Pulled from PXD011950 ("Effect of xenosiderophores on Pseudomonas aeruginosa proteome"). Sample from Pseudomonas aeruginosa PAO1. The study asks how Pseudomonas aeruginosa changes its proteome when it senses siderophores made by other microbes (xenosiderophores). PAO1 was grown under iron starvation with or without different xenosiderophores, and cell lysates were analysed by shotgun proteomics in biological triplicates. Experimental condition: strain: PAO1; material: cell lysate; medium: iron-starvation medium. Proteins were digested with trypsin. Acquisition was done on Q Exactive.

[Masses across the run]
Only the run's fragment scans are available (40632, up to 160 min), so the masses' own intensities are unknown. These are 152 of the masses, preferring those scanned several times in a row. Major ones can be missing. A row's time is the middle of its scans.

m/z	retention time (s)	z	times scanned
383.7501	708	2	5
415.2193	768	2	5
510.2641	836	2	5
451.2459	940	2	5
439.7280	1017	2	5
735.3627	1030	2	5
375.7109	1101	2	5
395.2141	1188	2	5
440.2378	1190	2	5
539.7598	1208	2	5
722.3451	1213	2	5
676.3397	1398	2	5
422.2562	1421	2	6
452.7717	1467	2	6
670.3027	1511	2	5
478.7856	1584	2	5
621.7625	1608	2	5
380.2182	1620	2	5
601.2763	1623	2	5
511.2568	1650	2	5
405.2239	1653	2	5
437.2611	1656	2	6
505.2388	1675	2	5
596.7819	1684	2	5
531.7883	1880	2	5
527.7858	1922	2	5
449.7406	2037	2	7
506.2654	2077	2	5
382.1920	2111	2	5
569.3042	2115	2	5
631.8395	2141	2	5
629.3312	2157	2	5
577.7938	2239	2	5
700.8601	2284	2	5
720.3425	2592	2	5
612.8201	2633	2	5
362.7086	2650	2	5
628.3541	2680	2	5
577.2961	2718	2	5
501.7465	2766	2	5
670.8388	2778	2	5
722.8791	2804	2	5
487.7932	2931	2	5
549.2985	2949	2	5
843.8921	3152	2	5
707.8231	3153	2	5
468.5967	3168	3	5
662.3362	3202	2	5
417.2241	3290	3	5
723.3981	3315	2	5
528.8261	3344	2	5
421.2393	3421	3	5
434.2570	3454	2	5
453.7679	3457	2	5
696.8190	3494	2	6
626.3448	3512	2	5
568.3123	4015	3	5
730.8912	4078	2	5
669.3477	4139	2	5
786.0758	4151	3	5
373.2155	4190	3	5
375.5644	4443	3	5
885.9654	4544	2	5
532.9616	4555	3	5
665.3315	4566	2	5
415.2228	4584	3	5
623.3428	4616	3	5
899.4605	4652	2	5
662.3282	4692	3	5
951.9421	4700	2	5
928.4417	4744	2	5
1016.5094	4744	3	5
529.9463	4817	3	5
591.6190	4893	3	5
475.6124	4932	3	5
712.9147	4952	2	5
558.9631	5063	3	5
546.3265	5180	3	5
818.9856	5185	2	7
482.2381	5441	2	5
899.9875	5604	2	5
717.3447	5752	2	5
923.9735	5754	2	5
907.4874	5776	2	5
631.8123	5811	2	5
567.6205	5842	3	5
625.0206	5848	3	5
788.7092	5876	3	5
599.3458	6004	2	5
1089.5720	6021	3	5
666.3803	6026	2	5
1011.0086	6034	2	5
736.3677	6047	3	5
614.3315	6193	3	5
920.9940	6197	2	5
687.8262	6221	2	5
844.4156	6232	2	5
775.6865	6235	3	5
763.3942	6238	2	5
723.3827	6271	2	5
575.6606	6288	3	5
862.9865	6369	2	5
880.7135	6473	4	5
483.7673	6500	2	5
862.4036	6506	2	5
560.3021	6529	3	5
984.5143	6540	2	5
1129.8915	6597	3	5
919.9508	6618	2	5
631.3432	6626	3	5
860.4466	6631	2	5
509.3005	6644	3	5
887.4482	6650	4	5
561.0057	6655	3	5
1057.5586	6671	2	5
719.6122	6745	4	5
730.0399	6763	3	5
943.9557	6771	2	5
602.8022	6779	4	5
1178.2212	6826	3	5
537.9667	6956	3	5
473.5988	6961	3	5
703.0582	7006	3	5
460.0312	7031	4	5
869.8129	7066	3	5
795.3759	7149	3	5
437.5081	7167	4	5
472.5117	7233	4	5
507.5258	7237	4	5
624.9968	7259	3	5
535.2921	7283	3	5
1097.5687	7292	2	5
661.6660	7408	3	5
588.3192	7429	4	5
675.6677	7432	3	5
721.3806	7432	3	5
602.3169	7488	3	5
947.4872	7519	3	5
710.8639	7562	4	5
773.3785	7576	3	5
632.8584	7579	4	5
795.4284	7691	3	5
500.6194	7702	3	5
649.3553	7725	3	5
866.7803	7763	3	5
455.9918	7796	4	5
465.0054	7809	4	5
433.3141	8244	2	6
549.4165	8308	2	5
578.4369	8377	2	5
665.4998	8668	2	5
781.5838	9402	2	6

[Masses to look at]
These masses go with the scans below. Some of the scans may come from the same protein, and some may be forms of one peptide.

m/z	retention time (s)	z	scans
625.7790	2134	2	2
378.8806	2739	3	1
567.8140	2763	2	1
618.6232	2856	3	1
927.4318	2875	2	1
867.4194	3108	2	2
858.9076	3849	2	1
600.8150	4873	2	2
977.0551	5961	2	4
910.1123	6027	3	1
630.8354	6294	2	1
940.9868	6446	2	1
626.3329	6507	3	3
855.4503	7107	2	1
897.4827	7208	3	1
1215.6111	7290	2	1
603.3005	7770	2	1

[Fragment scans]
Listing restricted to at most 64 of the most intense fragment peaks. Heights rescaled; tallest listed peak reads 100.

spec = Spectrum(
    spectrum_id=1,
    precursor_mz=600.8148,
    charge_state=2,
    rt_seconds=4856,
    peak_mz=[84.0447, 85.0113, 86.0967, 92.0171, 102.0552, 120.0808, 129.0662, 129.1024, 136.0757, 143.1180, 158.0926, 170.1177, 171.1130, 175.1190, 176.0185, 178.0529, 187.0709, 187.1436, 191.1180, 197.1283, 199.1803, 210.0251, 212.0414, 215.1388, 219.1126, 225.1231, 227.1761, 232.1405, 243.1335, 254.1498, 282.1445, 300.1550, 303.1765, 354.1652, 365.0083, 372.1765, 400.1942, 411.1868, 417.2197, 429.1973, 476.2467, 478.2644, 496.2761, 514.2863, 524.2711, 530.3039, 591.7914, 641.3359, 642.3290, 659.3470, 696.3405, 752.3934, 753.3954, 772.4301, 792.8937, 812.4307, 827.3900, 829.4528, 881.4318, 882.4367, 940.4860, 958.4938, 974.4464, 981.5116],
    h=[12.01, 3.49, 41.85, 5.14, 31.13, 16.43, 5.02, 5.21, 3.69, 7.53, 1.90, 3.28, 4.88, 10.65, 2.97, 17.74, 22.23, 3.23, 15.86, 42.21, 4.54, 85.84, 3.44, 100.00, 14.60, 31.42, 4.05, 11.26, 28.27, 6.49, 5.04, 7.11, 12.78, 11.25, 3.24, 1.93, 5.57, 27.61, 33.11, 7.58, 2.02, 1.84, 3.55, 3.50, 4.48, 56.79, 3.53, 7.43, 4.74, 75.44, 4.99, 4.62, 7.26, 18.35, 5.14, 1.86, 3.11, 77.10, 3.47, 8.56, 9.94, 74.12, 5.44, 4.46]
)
Matched peaks:
84.04,immonium E-H2O
86.10,immonium L/I
102.06,a1
129.07,int AG
143.12,int GL-CO
158.09,y1-NH3
171.11,int GL
175.12,y1
187.07,int EG
215.14,a2
225.12,b2-H2O
232.14,y2
243.13,b2
282.14,int IEG-H2O
300.16,int IEG
303.18,y3
354.17,b3-H2O
372.18,b3
400.19,y4-NH3
411.19,b4-H2O
417.22,y4
429.20,b4
524.27,b5-H2O
530.30,y5
641.34,y6-H2O
659.35,y6
772.43,y7
812.43,y8-NH3
829.45,y8
881.43,b8-NH3
940.49,y9-H2O
958.49,y9
Ranking:
1. EIEGLELNAGR 99%

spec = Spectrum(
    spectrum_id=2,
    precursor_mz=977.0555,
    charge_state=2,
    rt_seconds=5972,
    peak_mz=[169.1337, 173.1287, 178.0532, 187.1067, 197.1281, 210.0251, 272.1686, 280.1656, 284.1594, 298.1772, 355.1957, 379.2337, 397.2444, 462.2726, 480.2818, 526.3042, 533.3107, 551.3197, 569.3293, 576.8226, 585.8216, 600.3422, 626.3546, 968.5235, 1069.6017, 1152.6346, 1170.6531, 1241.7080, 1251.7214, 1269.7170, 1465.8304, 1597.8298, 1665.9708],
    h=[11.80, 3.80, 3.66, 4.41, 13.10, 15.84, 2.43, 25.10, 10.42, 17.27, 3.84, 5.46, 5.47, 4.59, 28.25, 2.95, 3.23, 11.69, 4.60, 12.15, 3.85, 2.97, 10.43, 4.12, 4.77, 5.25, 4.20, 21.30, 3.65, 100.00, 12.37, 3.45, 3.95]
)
Matched peaks:
187.11,y2
197.13,b2-H2O
280.17,int TVP-H2O
284.16,b3-H2O
298.18,int TVP
355.20,b4-H2O
397.24,int VTVP
526.30,b11-H2O++
569.33,y6-H2O
576.82,b12-H2O++
585.82,b12++
600.34,b6
626.35,b13-H2O++
968.52,precursor-NH3++
1069.60,b11
1152.63,b12-H2O
1170.65,b12
1251.72,b13-H2O
1269.72,b13
1465.83,b15
1665.97,b17
Ranking:
1. ITSAARPSVSVTVPVTVTAP 90%

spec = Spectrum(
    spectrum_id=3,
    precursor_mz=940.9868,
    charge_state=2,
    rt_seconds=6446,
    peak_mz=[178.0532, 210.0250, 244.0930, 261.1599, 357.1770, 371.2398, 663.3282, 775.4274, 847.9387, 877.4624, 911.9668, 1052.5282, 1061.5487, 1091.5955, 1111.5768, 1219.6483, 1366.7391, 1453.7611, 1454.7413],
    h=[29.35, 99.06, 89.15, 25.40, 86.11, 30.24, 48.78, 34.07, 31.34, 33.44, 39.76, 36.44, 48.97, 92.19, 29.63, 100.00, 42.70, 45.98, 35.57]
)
Matched peaks:
244.09,b2
357.18,b3
663.33,y7
877.46,y9
1091.60,y11
1219.65,y12
1366.74,y13
1453.76,y14
Ranking:
1. ENLASFQTLTISGDGTVK 90%

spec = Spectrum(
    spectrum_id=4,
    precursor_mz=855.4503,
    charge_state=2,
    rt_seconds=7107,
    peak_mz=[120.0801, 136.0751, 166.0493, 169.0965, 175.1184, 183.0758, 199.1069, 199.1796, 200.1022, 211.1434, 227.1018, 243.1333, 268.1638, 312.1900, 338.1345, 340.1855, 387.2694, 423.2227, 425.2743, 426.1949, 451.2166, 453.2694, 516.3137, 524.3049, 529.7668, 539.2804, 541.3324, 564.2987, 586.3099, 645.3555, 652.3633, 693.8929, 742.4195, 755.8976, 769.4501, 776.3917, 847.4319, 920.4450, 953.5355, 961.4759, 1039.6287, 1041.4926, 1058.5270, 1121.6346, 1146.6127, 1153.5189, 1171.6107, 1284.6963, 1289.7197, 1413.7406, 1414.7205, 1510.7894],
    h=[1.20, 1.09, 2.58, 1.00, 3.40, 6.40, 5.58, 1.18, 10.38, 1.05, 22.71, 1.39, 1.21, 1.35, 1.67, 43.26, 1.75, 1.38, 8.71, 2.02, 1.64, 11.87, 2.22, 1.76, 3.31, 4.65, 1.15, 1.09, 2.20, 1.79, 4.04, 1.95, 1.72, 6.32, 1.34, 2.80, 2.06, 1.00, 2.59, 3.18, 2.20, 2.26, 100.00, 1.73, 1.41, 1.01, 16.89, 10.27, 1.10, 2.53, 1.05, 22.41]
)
Matched peaks:
175.12,y1
183.08,b2-NH3
199.11,int PE-CO
200.10,b2
211.14,int LP
227.10,int PE
243.13,int EL
340.19,int PEL
387.27,y3
426.19,b4
453.27,int PELL
516.31,y4
529.77,y9++
539.28,b5
586.31,y10++
645.36,y5
652.36,b6
755.90,y13++
776.39,y6
847.43,y7
961.48,y8
1041.49,y9-NH3
1058.53,y9
1171.61,y10
1284.70,y11
1413.74,y12
1510.79,y13
Ranking:
1. AQPELLPNAMEELVR 99%

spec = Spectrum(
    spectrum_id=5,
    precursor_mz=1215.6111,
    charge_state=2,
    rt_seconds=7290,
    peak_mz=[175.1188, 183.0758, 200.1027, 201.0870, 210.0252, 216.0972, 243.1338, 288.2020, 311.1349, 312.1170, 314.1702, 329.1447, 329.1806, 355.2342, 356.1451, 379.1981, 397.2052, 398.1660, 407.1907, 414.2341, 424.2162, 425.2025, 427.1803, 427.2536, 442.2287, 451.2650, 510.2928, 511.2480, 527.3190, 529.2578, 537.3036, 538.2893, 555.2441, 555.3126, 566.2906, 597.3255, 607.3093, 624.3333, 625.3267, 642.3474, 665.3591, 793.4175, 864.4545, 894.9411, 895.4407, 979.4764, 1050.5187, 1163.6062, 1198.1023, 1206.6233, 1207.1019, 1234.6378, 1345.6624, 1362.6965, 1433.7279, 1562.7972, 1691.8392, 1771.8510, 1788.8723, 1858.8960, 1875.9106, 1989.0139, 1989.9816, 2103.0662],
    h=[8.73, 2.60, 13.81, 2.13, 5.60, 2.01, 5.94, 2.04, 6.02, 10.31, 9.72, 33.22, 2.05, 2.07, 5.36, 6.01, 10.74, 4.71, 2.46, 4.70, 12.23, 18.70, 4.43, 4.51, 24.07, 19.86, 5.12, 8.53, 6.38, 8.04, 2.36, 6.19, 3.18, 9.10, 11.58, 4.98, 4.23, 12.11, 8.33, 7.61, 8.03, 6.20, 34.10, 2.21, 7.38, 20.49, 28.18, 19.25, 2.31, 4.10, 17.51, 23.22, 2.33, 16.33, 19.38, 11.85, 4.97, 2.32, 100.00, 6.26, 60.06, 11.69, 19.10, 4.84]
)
Matched peaks:
175.12,y1
183.08,b2-NH3
200.10,b2
201.09,int AE
243.13,int EL
288.20,y2
311.13,b3-H2O
312.12,b3-NH3
314.17,int AEL
329.14,b3
356.15,int PEE
414.23,a4
424.22,b4-H2O
425.20,b4-NH3
427.18,int PEEA
427.25,int AELL
442.23,b4
451.27,y3
527.32,a5
537.30,b5-H2O
538.29,b5-NH3
555.31,b5
566.29,y4
624.33,b6-H2O
642.35,b6
665.36,y5
793.42,y6
864.45,y7
894.94,y16++
979.48,y8
1050.52,y9
1163.61,y10
1207.10,precursor-NH3++
1234.64,y11
1345.66,y12-NH3
1362.70,y12
1433.73,y13
1771.85,y16-NH3
1788.87,y16
1858.90,y17-NH3
1875.91,y17
Ranking:
1. QAELLSPEEAQALADAQVDYLR 99%

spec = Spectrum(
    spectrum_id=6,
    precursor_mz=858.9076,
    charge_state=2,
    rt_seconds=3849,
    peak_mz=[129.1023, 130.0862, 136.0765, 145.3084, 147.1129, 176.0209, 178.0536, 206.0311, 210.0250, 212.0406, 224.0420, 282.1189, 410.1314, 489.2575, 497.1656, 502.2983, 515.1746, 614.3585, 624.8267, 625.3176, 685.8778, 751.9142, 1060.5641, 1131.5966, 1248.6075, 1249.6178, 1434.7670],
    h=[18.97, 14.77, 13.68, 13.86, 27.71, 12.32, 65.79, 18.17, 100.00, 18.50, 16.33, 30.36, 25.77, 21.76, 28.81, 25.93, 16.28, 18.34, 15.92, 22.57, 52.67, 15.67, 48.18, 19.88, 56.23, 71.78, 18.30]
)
Matched peaks:
129.10,y1-H2O
130.09,y1-NH3
147.11,y1
410.13,b5-H2O
497.17,b6-H2O
502.30,y6
515.17,b6
1060.56,y11
1131.60,y12
Ranking:
1. (-17.03)-QGDSGSAADDLSKGGAAVK 90%

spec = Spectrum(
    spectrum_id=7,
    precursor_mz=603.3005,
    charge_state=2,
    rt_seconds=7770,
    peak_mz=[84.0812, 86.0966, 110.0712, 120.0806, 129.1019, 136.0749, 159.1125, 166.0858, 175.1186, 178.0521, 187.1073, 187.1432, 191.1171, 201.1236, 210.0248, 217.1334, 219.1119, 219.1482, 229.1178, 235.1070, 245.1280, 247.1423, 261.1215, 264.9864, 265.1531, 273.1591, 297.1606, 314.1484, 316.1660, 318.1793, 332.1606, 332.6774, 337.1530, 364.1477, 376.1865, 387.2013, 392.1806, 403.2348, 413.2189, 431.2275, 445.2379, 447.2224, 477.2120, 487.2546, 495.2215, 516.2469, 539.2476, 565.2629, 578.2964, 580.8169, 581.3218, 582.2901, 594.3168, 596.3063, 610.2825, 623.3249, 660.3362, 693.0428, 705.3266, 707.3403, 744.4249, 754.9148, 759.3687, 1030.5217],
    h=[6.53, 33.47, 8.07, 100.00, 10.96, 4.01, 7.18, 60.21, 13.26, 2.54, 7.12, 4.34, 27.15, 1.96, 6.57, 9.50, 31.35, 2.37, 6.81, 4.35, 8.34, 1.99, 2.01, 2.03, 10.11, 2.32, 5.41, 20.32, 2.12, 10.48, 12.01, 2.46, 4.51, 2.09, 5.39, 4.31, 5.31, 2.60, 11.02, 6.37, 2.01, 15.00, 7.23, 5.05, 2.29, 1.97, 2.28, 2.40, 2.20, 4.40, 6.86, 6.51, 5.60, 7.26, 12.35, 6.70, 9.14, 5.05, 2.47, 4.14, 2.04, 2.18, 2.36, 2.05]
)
Matched peaks:
120.08,immonium F
136.07,immonium Y
159.11,int SV-CO
166.09,y1
187.11,int SV
191.12,a2
201.12,int VE-CO
217.13,int PF-CO
219.11,b2
229.12,int VE
235.11,int FS
245.13,int PF
247.14,y2-H2O
261.12,int YP
265.15,y2
314.15,int PFS-H2O
318.18,b3
332.16,int PFS
376.19,int FVE
392.18,int VEY
431.23,int PFSV
447.22,b4
495.22,int YPFS
539.25,int FVEY
578.30,y5-H2O
582.29,a5
596.31,y5
610.28,b5
707.34,b6
759.37,y6
Ranking:
1. AFVEYPFSVF 99%

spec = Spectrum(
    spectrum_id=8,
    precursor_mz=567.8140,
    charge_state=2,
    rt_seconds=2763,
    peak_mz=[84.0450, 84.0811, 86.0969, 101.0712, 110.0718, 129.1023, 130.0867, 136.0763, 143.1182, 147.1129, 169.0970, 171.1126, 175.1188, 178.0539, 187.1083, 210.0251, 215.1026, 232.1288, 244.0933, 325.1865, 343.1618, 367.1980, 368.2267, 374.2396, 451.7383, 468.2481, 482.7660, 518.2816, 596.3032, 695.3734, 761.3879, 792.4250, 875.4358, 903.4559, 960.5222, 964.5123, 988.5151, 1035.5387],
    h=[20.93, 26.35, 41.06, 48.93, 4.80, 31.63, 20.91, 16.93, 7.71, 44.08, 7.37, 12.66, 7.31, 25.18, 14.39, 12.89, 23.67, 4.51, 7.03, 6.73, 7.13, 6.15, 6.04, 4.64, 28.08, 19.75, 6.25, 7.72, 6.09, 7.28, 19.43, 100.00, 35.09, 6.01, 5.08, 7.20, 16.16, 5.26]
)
Matched peaks:
84.08,immonium K-NH3
86.10,immonium L/I
129.10,y1-H2O
130.09,y1-NH3
136.08,immonium Y
143.12,a2
147.11,y1
171.11,b2
343.16,int DNI
374.24,y3
482.77,y8++
518.28,y9++
761.39,b7
875.44,b8
960.52,a9
964.51,y8
988.52,b9
1035.54,y9
Ranking:
1. VAYVRGDNIK 60%

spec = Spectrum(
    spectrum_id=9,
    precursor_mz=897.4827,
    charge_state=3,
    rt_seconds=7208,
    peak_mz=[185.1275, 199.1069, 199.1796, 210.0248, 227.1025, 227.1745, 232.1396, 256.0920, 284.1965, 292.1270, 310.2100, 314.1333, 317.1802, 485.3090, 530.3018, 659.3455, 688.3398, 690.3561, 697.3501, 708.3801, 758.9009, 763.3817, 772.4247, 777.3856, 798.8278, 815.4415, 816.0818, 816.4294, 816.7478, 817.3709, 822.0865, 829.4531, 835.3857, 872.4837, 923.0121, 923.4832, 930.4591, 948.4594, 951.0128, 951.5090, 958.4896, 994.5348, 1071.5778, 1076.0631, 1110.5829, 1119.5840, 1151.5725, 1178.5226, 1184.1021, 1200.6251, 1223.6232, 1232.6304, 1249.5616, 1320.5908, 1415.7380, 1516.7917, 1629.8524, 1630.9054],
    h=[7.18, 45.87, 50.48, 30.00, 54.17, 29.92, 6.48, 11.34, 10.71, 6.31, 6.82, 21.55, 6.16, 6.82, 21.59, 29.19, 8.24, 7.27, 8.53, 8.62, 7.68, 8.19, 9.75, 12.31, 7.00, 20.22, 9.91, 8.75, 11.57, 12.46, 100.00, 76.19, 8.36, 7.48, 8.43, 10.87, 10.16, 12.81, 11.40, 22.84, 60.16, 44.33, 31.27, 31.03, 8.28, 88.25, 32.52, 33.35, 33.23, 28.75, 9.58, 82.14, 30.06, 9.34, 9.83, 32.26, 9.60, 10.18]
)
Relative to scan 1, the neutral mass is about 1489.81 Da heavier. Shared peaks include that scan's y2, y5, y6, y7, y8 and y9.
Matched peaks:
199.11,int PE-CO
199.18,a2
227.10,int PE
227.17,b2
232.14,y2
314.13,int PES
317.18,int TSK
530.30,y5
659.35,y6
708.38,y13++
758.90,y14++
772.42,y7
815.44,y15++
822.09,y23+++
829.45,y8
930.46,b9-H2O
948.46,b9
951.01,y18++
951.51,y18++ M+1
958.49,y9
994.53,y19++
1071.58,y10
1076.06,y20++
1110.58,y21-H2O++
1119.58,y21++
1184.10,y22++
1200.63,y11
1223.62,y23-H2O++
1232.63,y23++
1415.74,y13
1516.79,y14
Ranking:
1. LLPESYSGTLITSKEIEGLELNAGR 99%

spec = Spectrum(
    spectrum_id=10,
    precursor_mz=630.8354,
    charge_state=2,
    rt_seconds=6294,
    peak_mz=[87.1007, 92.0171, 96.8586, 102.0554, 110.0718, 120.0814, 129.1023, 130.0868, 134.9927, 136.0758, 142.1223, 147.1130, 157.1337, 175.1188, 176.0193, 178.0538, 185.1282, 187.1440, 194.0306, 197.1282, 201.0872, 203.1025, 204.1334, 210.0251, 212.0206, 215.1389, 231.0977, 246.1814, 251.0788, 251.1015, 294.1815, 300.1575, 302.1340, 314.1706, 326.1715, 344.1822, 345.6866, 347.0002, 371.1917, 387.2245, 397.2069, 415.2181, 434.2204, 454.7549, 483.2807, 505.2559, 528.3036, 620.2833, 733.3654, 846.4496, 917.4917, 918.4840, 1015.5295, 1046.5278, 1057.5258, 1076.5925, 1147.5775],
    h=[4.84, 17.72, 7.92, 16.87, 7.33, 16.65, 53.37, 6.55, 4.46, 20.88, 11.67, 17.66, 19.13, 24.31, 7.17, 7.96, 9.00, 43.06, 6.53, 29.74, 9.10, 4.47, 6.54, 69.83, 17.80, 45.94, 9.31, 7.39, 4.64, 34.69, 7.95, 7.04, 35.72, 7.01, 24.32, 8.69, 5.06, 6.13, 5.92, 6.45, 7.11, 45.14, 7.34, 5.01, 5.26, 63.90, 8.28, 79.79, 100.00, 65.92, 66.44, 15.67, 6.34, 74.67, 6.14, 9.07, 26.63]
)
Matched peaks:
102.06,immonium E
157.13,int AL-CO
175.12,y1
185.13,int AL
187.14,a2
197.13,b2-H2O
201.09,int EA
203.10,int TE-CO
215.14,b2
231.10,int TE
300.16,int LDA
302.13,y6-NH3++
314.17,int EAL
326.17,b3-H2O
344.18,b3
387.22,a4
397.21,b4-H2O
415.22,b4
434.22,y4
505.26,y5
528.30,b5
620.28,y6
733.37,y7
846.45,y8
917.49,y9
1046.53,y10
1147.58,y11
Ranking:
1. ITEALLDAMAGR 99%

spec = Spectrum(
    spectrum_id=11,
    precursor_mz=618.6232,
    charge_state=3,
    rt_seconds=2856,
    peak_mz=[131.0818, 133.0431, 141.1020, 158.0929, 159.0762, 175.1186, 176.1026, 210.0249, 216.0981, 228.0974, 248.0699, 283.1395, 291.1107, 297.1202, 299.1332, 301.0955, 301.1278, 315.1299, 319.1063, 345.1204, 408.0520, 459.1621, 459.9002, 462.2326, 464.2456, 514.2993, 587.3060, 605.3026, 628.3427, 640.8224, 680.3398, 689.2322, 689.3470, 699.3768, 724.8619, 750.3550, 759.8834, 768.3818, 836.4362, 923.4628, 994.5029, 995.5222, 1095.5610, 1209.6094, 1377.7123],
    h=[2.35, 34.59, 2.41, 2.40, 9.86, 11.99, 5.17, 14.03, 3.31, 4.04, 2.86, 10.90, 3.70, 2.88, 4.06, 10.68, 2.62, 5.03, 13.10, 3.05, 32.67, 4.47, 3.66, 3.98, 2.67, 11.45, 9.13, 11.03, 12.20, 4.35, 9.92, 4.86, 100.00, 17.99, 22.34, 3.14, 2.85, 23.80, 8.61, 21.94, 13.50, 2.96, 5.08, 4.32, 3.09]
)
Matched peaks:
131.08,a2
133.04,immonium C(cam)
158.09,y1-NH3
159.08,b2
175.12,y1
216.10,int NT
248.07,int C(+57.02)S
283.14,int PAN
291.11,a3
301.10,b3-H2O
319.11,b3
459.16,b5-H2O
462.23,y8++
514.30,y4
605.30,y11++
628.34,y5
640.82,y12++
680.34,y13-H2O++
689.35,y13++
699.38,y6
724.86,y14++
768.38,y15++
836.44,y7
923.46,y8
994.50,y9
1095.56,y10
1209.61,y11
Ranking:
1. TGC(+57.02)SAPANTASHANPIER 99%

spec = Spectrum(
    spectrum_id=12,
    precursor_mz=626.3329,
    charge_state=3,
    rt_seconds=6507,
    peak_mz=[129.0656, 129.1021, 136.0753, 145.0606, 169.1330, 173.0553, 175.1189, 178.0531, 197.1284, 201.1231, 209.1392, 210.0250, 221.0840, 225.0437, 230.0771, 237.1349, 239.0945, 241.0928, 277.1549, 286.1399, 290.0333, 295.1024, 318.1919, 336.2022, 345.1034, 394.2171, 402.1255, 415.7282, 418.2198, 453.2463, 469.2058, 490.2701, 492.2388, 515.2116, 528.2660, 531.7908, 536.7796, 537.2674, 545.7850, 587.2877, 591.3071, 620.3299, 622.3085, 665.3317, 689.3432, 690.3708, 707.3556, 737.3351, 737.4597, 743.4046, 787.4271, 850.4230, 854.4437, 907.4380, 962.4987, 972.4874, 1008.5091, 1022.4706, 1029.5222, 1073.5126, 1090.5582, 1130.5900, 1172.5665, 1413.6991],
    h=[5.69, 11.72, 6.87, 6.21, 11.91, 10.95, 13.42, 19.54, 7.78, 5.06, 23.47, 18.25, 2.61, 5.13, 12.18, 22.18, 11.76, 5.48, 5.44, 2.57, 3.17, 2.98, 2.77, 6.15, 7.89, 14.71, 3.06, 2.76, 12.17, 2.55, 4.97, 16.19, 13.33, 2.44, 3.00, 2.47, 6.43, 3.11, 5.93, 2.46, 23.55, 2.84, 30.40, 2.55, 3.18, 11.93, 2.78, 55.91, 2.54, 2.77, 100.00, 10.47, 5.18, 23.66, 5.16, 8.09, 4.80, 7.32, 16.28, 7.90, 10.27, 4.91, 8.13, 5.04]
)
Matched peaks:
169.13,int PV-CO
175.12,y1
197.13,int PV
209.14,a2
237.13,b2
318.19,b3-H2O
336.20,b3
394.22,y6++
415.73,b8-H2O++
453.25,b9++
492.24,y3
536.78,b11-H2O++
537.27,b11-NH3++
545.79,b11++
591.31,y4
620.33,precursor-H2O+++
690.37,y5
707.36,y13++
787.43,y6
962.50,b10
1029.52,y9
1090.56,b11
1130.59,y10
1413.70,y13
Ranking:
1. HVVKPDATGGQPVVWMR 99%

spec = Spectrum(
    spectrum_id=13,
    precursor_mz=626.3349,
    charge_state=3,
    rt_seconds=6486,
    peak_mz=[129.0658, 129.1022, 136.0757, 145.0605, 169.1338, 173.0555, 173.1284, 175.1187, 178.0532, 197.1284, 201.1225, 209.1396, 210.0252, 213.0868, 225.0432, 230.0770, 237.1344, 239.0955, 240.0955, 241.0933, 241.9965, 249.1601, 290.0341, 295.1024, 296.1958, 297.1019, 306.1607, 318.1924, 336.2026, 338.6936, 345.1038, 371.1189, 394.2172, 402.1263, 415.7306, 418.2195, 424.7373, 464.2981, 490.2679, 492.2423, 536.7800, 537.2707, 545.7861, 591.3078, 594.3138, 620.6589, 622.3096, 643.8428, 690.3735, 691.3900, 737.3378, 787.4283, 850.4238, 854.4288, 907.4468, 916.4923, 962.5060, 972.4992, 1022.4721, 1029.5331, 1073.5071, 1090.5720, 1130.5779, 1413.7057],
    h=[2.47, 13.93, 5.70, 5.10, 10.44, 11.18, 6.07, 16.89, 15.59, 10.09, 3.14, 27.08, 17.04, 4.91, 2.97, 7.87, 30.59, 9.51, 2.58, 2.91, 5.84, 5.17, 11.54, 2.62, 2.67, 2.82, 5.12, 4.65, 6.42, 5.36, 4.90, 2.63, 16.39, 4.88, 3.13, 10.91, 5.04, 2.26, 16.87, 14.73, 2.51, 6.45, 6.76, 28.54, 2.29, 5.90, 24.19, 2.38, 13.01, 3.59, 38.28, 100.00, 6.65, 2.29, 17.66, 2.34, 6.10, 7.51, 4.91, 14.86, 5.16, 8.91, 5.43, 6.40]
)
Same precursor as scan 12 and at about the same time. Recurring here: that scan's y3, y4, y5, y6, y6++, y9, y10 and y13.
Matched peaks:
169.13,int PV-CO
175.12,y1
197.13,int PV
209.14,a2
213.09,int PD
237.13,b2
296.20,int PVV
306.16,y2
318.19,b3-H2O
336.20,b3
338.69,b6++
394.22,y6++
415.73,b8-H2O++
424.74,b8++
464.30,b4
492.24,y3
536.78,b11-H2O++
537.27,b11-NH3++
545.79,b11++
591.31,y4
594.31,b12++
620.66,precursor-NH3+++
643.84,b13++
690.37,y5
787.43,y6
962.51,b10
972.50,y8
1029.53,y9
1090.57,b11
1130.58,y10
1413.71,y13
Ranking:
1. HVVKPDATGGQPVVWMR 99%

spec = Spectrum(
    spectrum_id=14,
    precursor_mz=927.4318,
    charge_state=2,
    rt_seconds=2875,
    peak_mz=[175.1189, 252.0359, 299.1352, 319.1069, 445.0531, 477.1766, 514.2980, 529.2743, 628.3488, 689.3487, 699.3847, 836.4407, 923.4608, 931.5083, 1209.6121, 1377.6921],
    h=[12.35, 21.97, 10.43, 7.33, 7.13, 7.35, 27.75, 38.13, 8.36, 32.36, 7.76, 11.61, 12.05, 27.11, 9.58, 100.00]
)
Same neutral mass as scan 11, at another charge and at about the same time. Shared peaks include that scan's y1, y4, y5, y6, y7, y8, y11 and y13++.
Matched peaks:
175.12,y1
319.11,b3
477.18,b5
514.30,y4
628.35,y5
689.35,y13++
699.38,y6
836.44,y7
923.46,y8
1209.61,y11
1377.69,y13
Ranking:
1. TGC(+57.02)SAPANTASHANPIER 99%

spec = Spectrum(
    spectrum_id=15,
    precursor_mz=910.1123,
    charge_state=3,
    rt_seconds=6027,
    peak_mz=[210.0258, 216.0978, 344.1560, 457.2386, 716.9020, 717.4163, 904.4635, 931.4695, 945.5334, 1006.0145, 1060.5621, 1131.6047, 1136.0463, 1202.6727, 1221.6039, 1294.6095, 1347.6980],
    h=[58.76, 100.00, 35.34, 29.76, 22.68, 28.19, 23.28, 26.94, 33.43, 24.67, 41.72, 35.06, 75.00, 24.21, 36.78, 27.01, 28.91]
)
Matched peaks:
216.10,b3
344.16,b5
457.24,b6
717.42,y8
931.47,y20++
945.53,y10
1060.56,y11
1131.60,y12
1136.05,y23++
1294.61,b13
Ranking:
1. SGAAGIDFFKQGDSGSAADDLSKGGAAVK with an M+1 precursor 90%

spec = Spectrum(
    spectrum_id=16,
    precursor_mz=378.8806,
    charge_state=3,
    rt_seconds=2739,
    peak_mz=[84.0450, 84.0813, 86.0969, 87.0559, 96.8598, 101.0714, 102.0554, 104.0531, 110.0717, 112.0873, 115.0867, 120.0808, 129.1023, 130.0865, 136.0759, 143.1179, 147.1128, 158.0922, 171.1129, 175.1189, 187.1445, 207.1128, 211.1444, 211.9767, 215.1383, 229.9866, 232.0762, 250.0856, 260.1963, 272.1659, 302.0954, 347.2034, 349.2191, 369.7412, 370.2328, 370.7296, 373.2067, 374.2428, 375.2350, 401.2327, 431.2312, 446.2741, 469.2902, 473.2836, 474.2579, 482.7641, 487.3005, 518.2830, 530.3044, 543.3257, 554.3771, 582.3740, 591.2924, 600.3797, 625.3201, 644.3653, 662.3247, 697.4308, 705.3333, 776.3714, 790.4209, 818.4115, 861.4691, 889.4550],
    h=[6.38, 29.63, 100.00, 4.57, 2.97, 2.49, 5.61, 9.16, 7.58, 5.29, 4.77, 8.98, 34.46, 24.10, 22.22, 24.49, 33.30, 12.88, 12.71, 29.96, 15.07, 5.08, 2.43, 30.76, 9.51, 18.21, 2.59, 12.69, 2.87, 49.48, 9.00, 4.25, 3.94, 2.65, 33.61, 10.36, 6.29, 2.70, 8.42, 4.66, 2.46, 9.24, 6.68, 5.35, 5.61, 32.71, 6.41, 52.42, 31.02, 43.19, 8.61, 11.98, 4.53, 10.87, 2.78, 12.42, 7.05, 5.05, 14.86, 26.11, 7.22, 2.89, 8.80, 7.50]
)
Matched peaks:
84.08,immonium K-NH3
86.10,immonium L/I
87.06,immonium N
112.09,immonium R-NH3
129.10,y1-H2O
130.09,y1-NH3
136.08,immonium Y
143.12,a2
147.11,y1
171.11,b2
260.20,y2
373.21,precursor-NH3+++
374.24,y3
401.23,y7++
482.76,y8++
518.28,y9++
Ranking:
1. VAYVRGDNIK 95%

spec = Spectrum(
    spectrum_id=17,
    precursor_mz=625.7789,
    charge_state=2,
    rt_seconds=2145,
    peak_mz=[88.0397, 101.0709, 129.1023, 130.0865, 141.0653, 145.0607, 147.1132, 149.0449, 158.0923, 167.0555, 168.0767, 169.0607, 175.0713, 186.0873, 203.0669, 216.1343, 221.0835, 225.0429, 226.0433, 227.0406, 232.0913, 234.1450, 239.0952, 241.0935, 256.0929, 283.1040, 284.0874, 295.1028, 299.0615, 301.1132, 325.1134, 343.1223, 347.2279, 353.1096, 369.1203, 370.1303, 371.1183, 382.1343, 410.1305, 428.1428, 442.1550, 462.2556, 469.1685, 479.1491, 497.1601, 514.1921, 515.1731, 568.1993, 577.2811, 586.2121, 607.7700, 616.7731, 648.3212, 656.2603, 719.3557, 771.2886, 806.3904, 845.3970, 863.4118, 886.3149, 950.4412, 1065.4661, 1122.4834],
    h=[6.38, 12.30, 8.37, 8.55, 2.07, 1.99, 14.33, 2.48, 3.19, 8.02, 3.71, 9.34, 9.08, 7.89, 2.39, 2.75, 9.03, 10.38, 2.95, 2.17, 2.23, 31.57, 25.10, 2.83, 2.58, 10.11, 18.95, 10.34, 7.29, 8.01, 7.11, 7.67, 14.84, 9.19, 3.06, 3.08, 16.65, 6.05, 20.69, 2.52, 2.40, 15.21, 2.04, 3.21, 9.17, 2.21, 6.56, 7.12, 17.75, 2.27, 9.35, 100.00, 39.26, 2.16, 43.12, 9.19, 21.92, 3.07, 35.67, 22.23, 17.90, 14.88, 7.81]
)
Matched peaks:
88.04,immonium D
101.07,a1
129.10,y1-H2O
130.09,y1-NH3
145.06,int SG
147.11,y1
158.09,a2
168.08,b2-H2O
169.06,b2-NH3
175.07,int DS-CO
186.09,b2
203.07,int DS
216.13,y2-H2O
232.09,int SGS
234.15,y2
283.10,b3-H2O
284.09,b3-NH3
301.11,b3
347.23,y3
370.13,b4-H2O
371.12,b4-NH3
428.14,b5-NH3
462.26,y4
514.19,b6-H2O
515.17,b6-NH3
577.28,y5
586.21,b7-NH3
616.77,precursor-H2O++
648.32,y6
656.26,b8-H2O
719.36,y7
771.29,b9-H2O
806.39,y8
845.40,y9-H2O
863.41,y9
886.31,b10-H2O
950.44,y10
1065.47,y11
1122.48,y12
Ranking:
1. QGDSGSAADDLSK 99%

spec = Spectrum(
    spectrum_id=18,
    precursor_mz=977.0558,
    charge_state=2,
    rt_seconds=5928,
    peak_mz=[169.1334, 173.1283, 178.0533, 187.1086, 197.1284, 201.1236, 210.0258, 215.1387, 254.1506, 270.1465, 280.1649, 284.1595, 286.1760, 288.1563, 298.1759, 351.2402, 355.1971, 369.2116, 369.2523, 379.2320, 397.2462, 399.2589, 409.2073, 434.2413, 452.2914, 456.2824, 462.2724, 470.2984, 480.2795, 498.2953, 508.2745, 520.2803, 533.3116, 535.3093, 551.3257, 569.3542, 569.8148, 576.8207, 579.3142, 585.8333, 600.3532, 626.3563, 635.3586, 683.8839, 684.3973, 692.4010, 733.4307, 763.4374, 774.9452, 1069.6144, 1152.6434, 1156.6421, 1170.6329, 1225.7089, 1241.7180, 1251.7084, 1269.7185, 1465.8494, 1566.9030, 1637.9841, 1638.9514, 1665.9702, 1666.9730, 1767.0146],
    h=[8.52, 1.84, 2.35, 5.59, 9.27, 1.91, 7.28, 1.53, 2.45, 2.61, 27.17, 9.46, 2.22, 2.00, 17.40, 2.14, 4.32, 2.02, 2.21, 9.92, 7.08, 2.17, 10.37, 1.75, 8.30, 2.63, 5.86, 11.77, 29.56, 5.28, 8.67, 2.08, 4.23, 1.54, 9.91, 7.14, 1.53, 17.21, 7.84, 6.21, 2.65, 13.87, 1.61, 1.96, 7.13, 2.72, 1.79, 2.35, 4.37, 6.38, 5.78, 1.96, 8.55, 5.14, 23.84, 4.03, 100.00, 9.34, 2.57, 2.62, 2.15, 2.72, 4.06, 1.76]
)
The same precursor as scan 2. The peaks in common include scan 2's b6, b11, b12, b12++, b13, b15, b17 and y2.
Matched peaks:
173.13,int VT-CO
187.11,y2
197.13,b2-H2O
201.12,int VT
215.14,b2
270.15,y3-H2O
284.16,b3-H2O
286.18,int VSV
288.16,y3
298.18,int TVP
355.20,b4-H2O
369.21,y4-H2O
397.25,int VTVP
498.30,int PVTVT
535.31,b11++
576.82,b12-H2O++
585.83,b12++
600.35,b6
626.36,b13-H2O++
635.36,b13++
683.88,b14++
684.40,y7
733.43,b15++
774.95,b16-H2O++
1069.61,b11
1152.64,b12-H2O
1170.63,b12
1251.71,b13-H2O
1269.72,b13
1465.85,b15
1566.90,b16
1665.97,b17
1666.97,b17 M+1
1767.01,b18
Ranking:
1. ITSAARPSVSVTVPVTVTAP 99%

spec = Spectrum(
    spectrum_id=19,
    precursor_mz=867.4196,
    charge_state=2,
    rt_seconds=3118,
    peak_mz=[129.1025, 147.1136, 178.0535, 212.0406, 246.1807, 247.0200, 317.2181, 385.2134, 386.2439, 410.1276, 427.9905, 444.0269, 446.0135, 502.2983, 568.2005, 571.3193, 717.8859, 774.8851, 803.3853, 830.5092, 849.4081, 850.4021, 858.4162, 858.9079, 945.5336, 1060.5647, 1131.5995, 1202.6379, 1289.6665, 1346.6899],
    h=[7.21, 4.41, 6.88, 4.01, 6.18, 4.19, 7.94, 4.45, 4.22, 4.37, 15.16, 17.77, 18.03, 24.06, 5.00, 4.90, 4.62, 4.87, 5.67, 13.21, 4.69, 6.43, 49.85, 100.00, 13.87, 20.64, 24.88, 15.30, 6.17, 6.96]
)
Compared with scan 6, the neutral mass is about 17.02 Da heavier. Shared peaks include that scan's y1, y6, y11 and y12.
Matched peaks:
129.10,y1-H2O
147.11,y1
246.18,y2
317.22,y3
502.30,y6
774.89,y17++
803.39,y18++
830.51,y9
858.42,precursor-H2O++
858.91,precursor-NH3++
945.53,y10
1060.56,y11
1131.60,y12
1202.64,y13
1289.67,y14
1346.69,y15
Ranking:
1. QGDSGSAADDLSKGGAAVK 99%

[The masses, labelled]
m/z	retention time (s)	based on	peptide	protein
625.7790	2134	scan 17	QGDSGSAADDLSK	Probable outer membrane protein (Q9I083)
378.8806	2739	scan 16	VAYVRGDNIK	Probable outer membrane protein (Q9I083)
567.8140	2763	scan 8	VAYVRGDNIK (uncertain)	Probable outer membrane protein (Q9I083), if the peptide is right
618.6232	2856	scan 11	TGC(+57.02)SAPANTASHANPIER	Cytochrome P450 (Q9HYR4)
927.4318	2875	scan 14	TGC(+57.02)SAPANTASHANPIER	Cytochrome P450 (Q9HYR4)
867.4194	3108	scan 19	QGDSGSAADDLSKGGAAVK	Probable outer membrane protein (Q9I083)
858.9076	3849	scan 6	(-17.03)-QGDSGSAADDLSKGGAAVK	Probable outer membrane protein (Q9I083)
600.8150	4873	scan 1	EIEGLELNAGR	Probable outer membrane protein (Q9I083)
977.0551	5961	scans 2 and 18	ITSAARPSVSVTVPVTVTAP	Bacterial Ig-like domain (Group 2) (A0A9P1R9M9)
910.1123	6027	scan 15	SGAAGIDFFKQGDSGSAADDLSKGGAAVK with an M+1 precursor	Probable outer membrane protein (Q9I083)
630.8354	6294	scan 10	ITEALLDAMAGR	Cytochrome P450 (Q9HYR4)
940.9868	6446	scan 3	ENLASFQTLTISGDGTVK	Bacterial Ig-like domain (Group 2) (A0A9P1R9M9)
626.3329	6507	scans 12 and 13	HVVKPDATGGQPVVWMR	Bacterial Ig-like domain (Group 2) (A0A9P1R9M9)
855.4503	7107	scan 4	AQPELLPNAMEELVR	Cytochrome P450 (Q9HYR4)
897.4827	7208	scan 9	LLPESYSGTLITSKEIEGLELNAGR	Probable outer membrane protein (Q9I083)
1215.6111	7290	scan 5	QAELLSPEEAQALADAQVDYLR	Cytochrome P450 (Q9HYR4)
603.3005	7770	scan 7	AFVEYPFSVF	Probable outer membrane protein (Q9I083)

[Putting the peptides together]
- Scans 1, 6, 7, 9, 15, 16, 17 and 19: 7 peptides of Probable outer membrane protein (PA2760, Q9I083). These scans cover residues 97-125, 152-176, 352-361 and 416-425 of its 425 residues. Scan 8 may belong here too.
- Scans 2, 3, 12, 13 and 18: 3 peptides of Bacterial Ig-like domain (Group 2) (PAERUG_P19_London_7_VIM_2_05_10_04161, A0A9P1R9M9). These scans cover residues 62-79, 94-110 and 312-331 of its 331 residues.
- Scans 4, 5, 10, 11 and 14: 4 peptides of Cytochrome P450 (PA3331, Q9HYR4). These scans cover residues 122-133, 172-193, 264-278 and 398-415 of its 418 residues.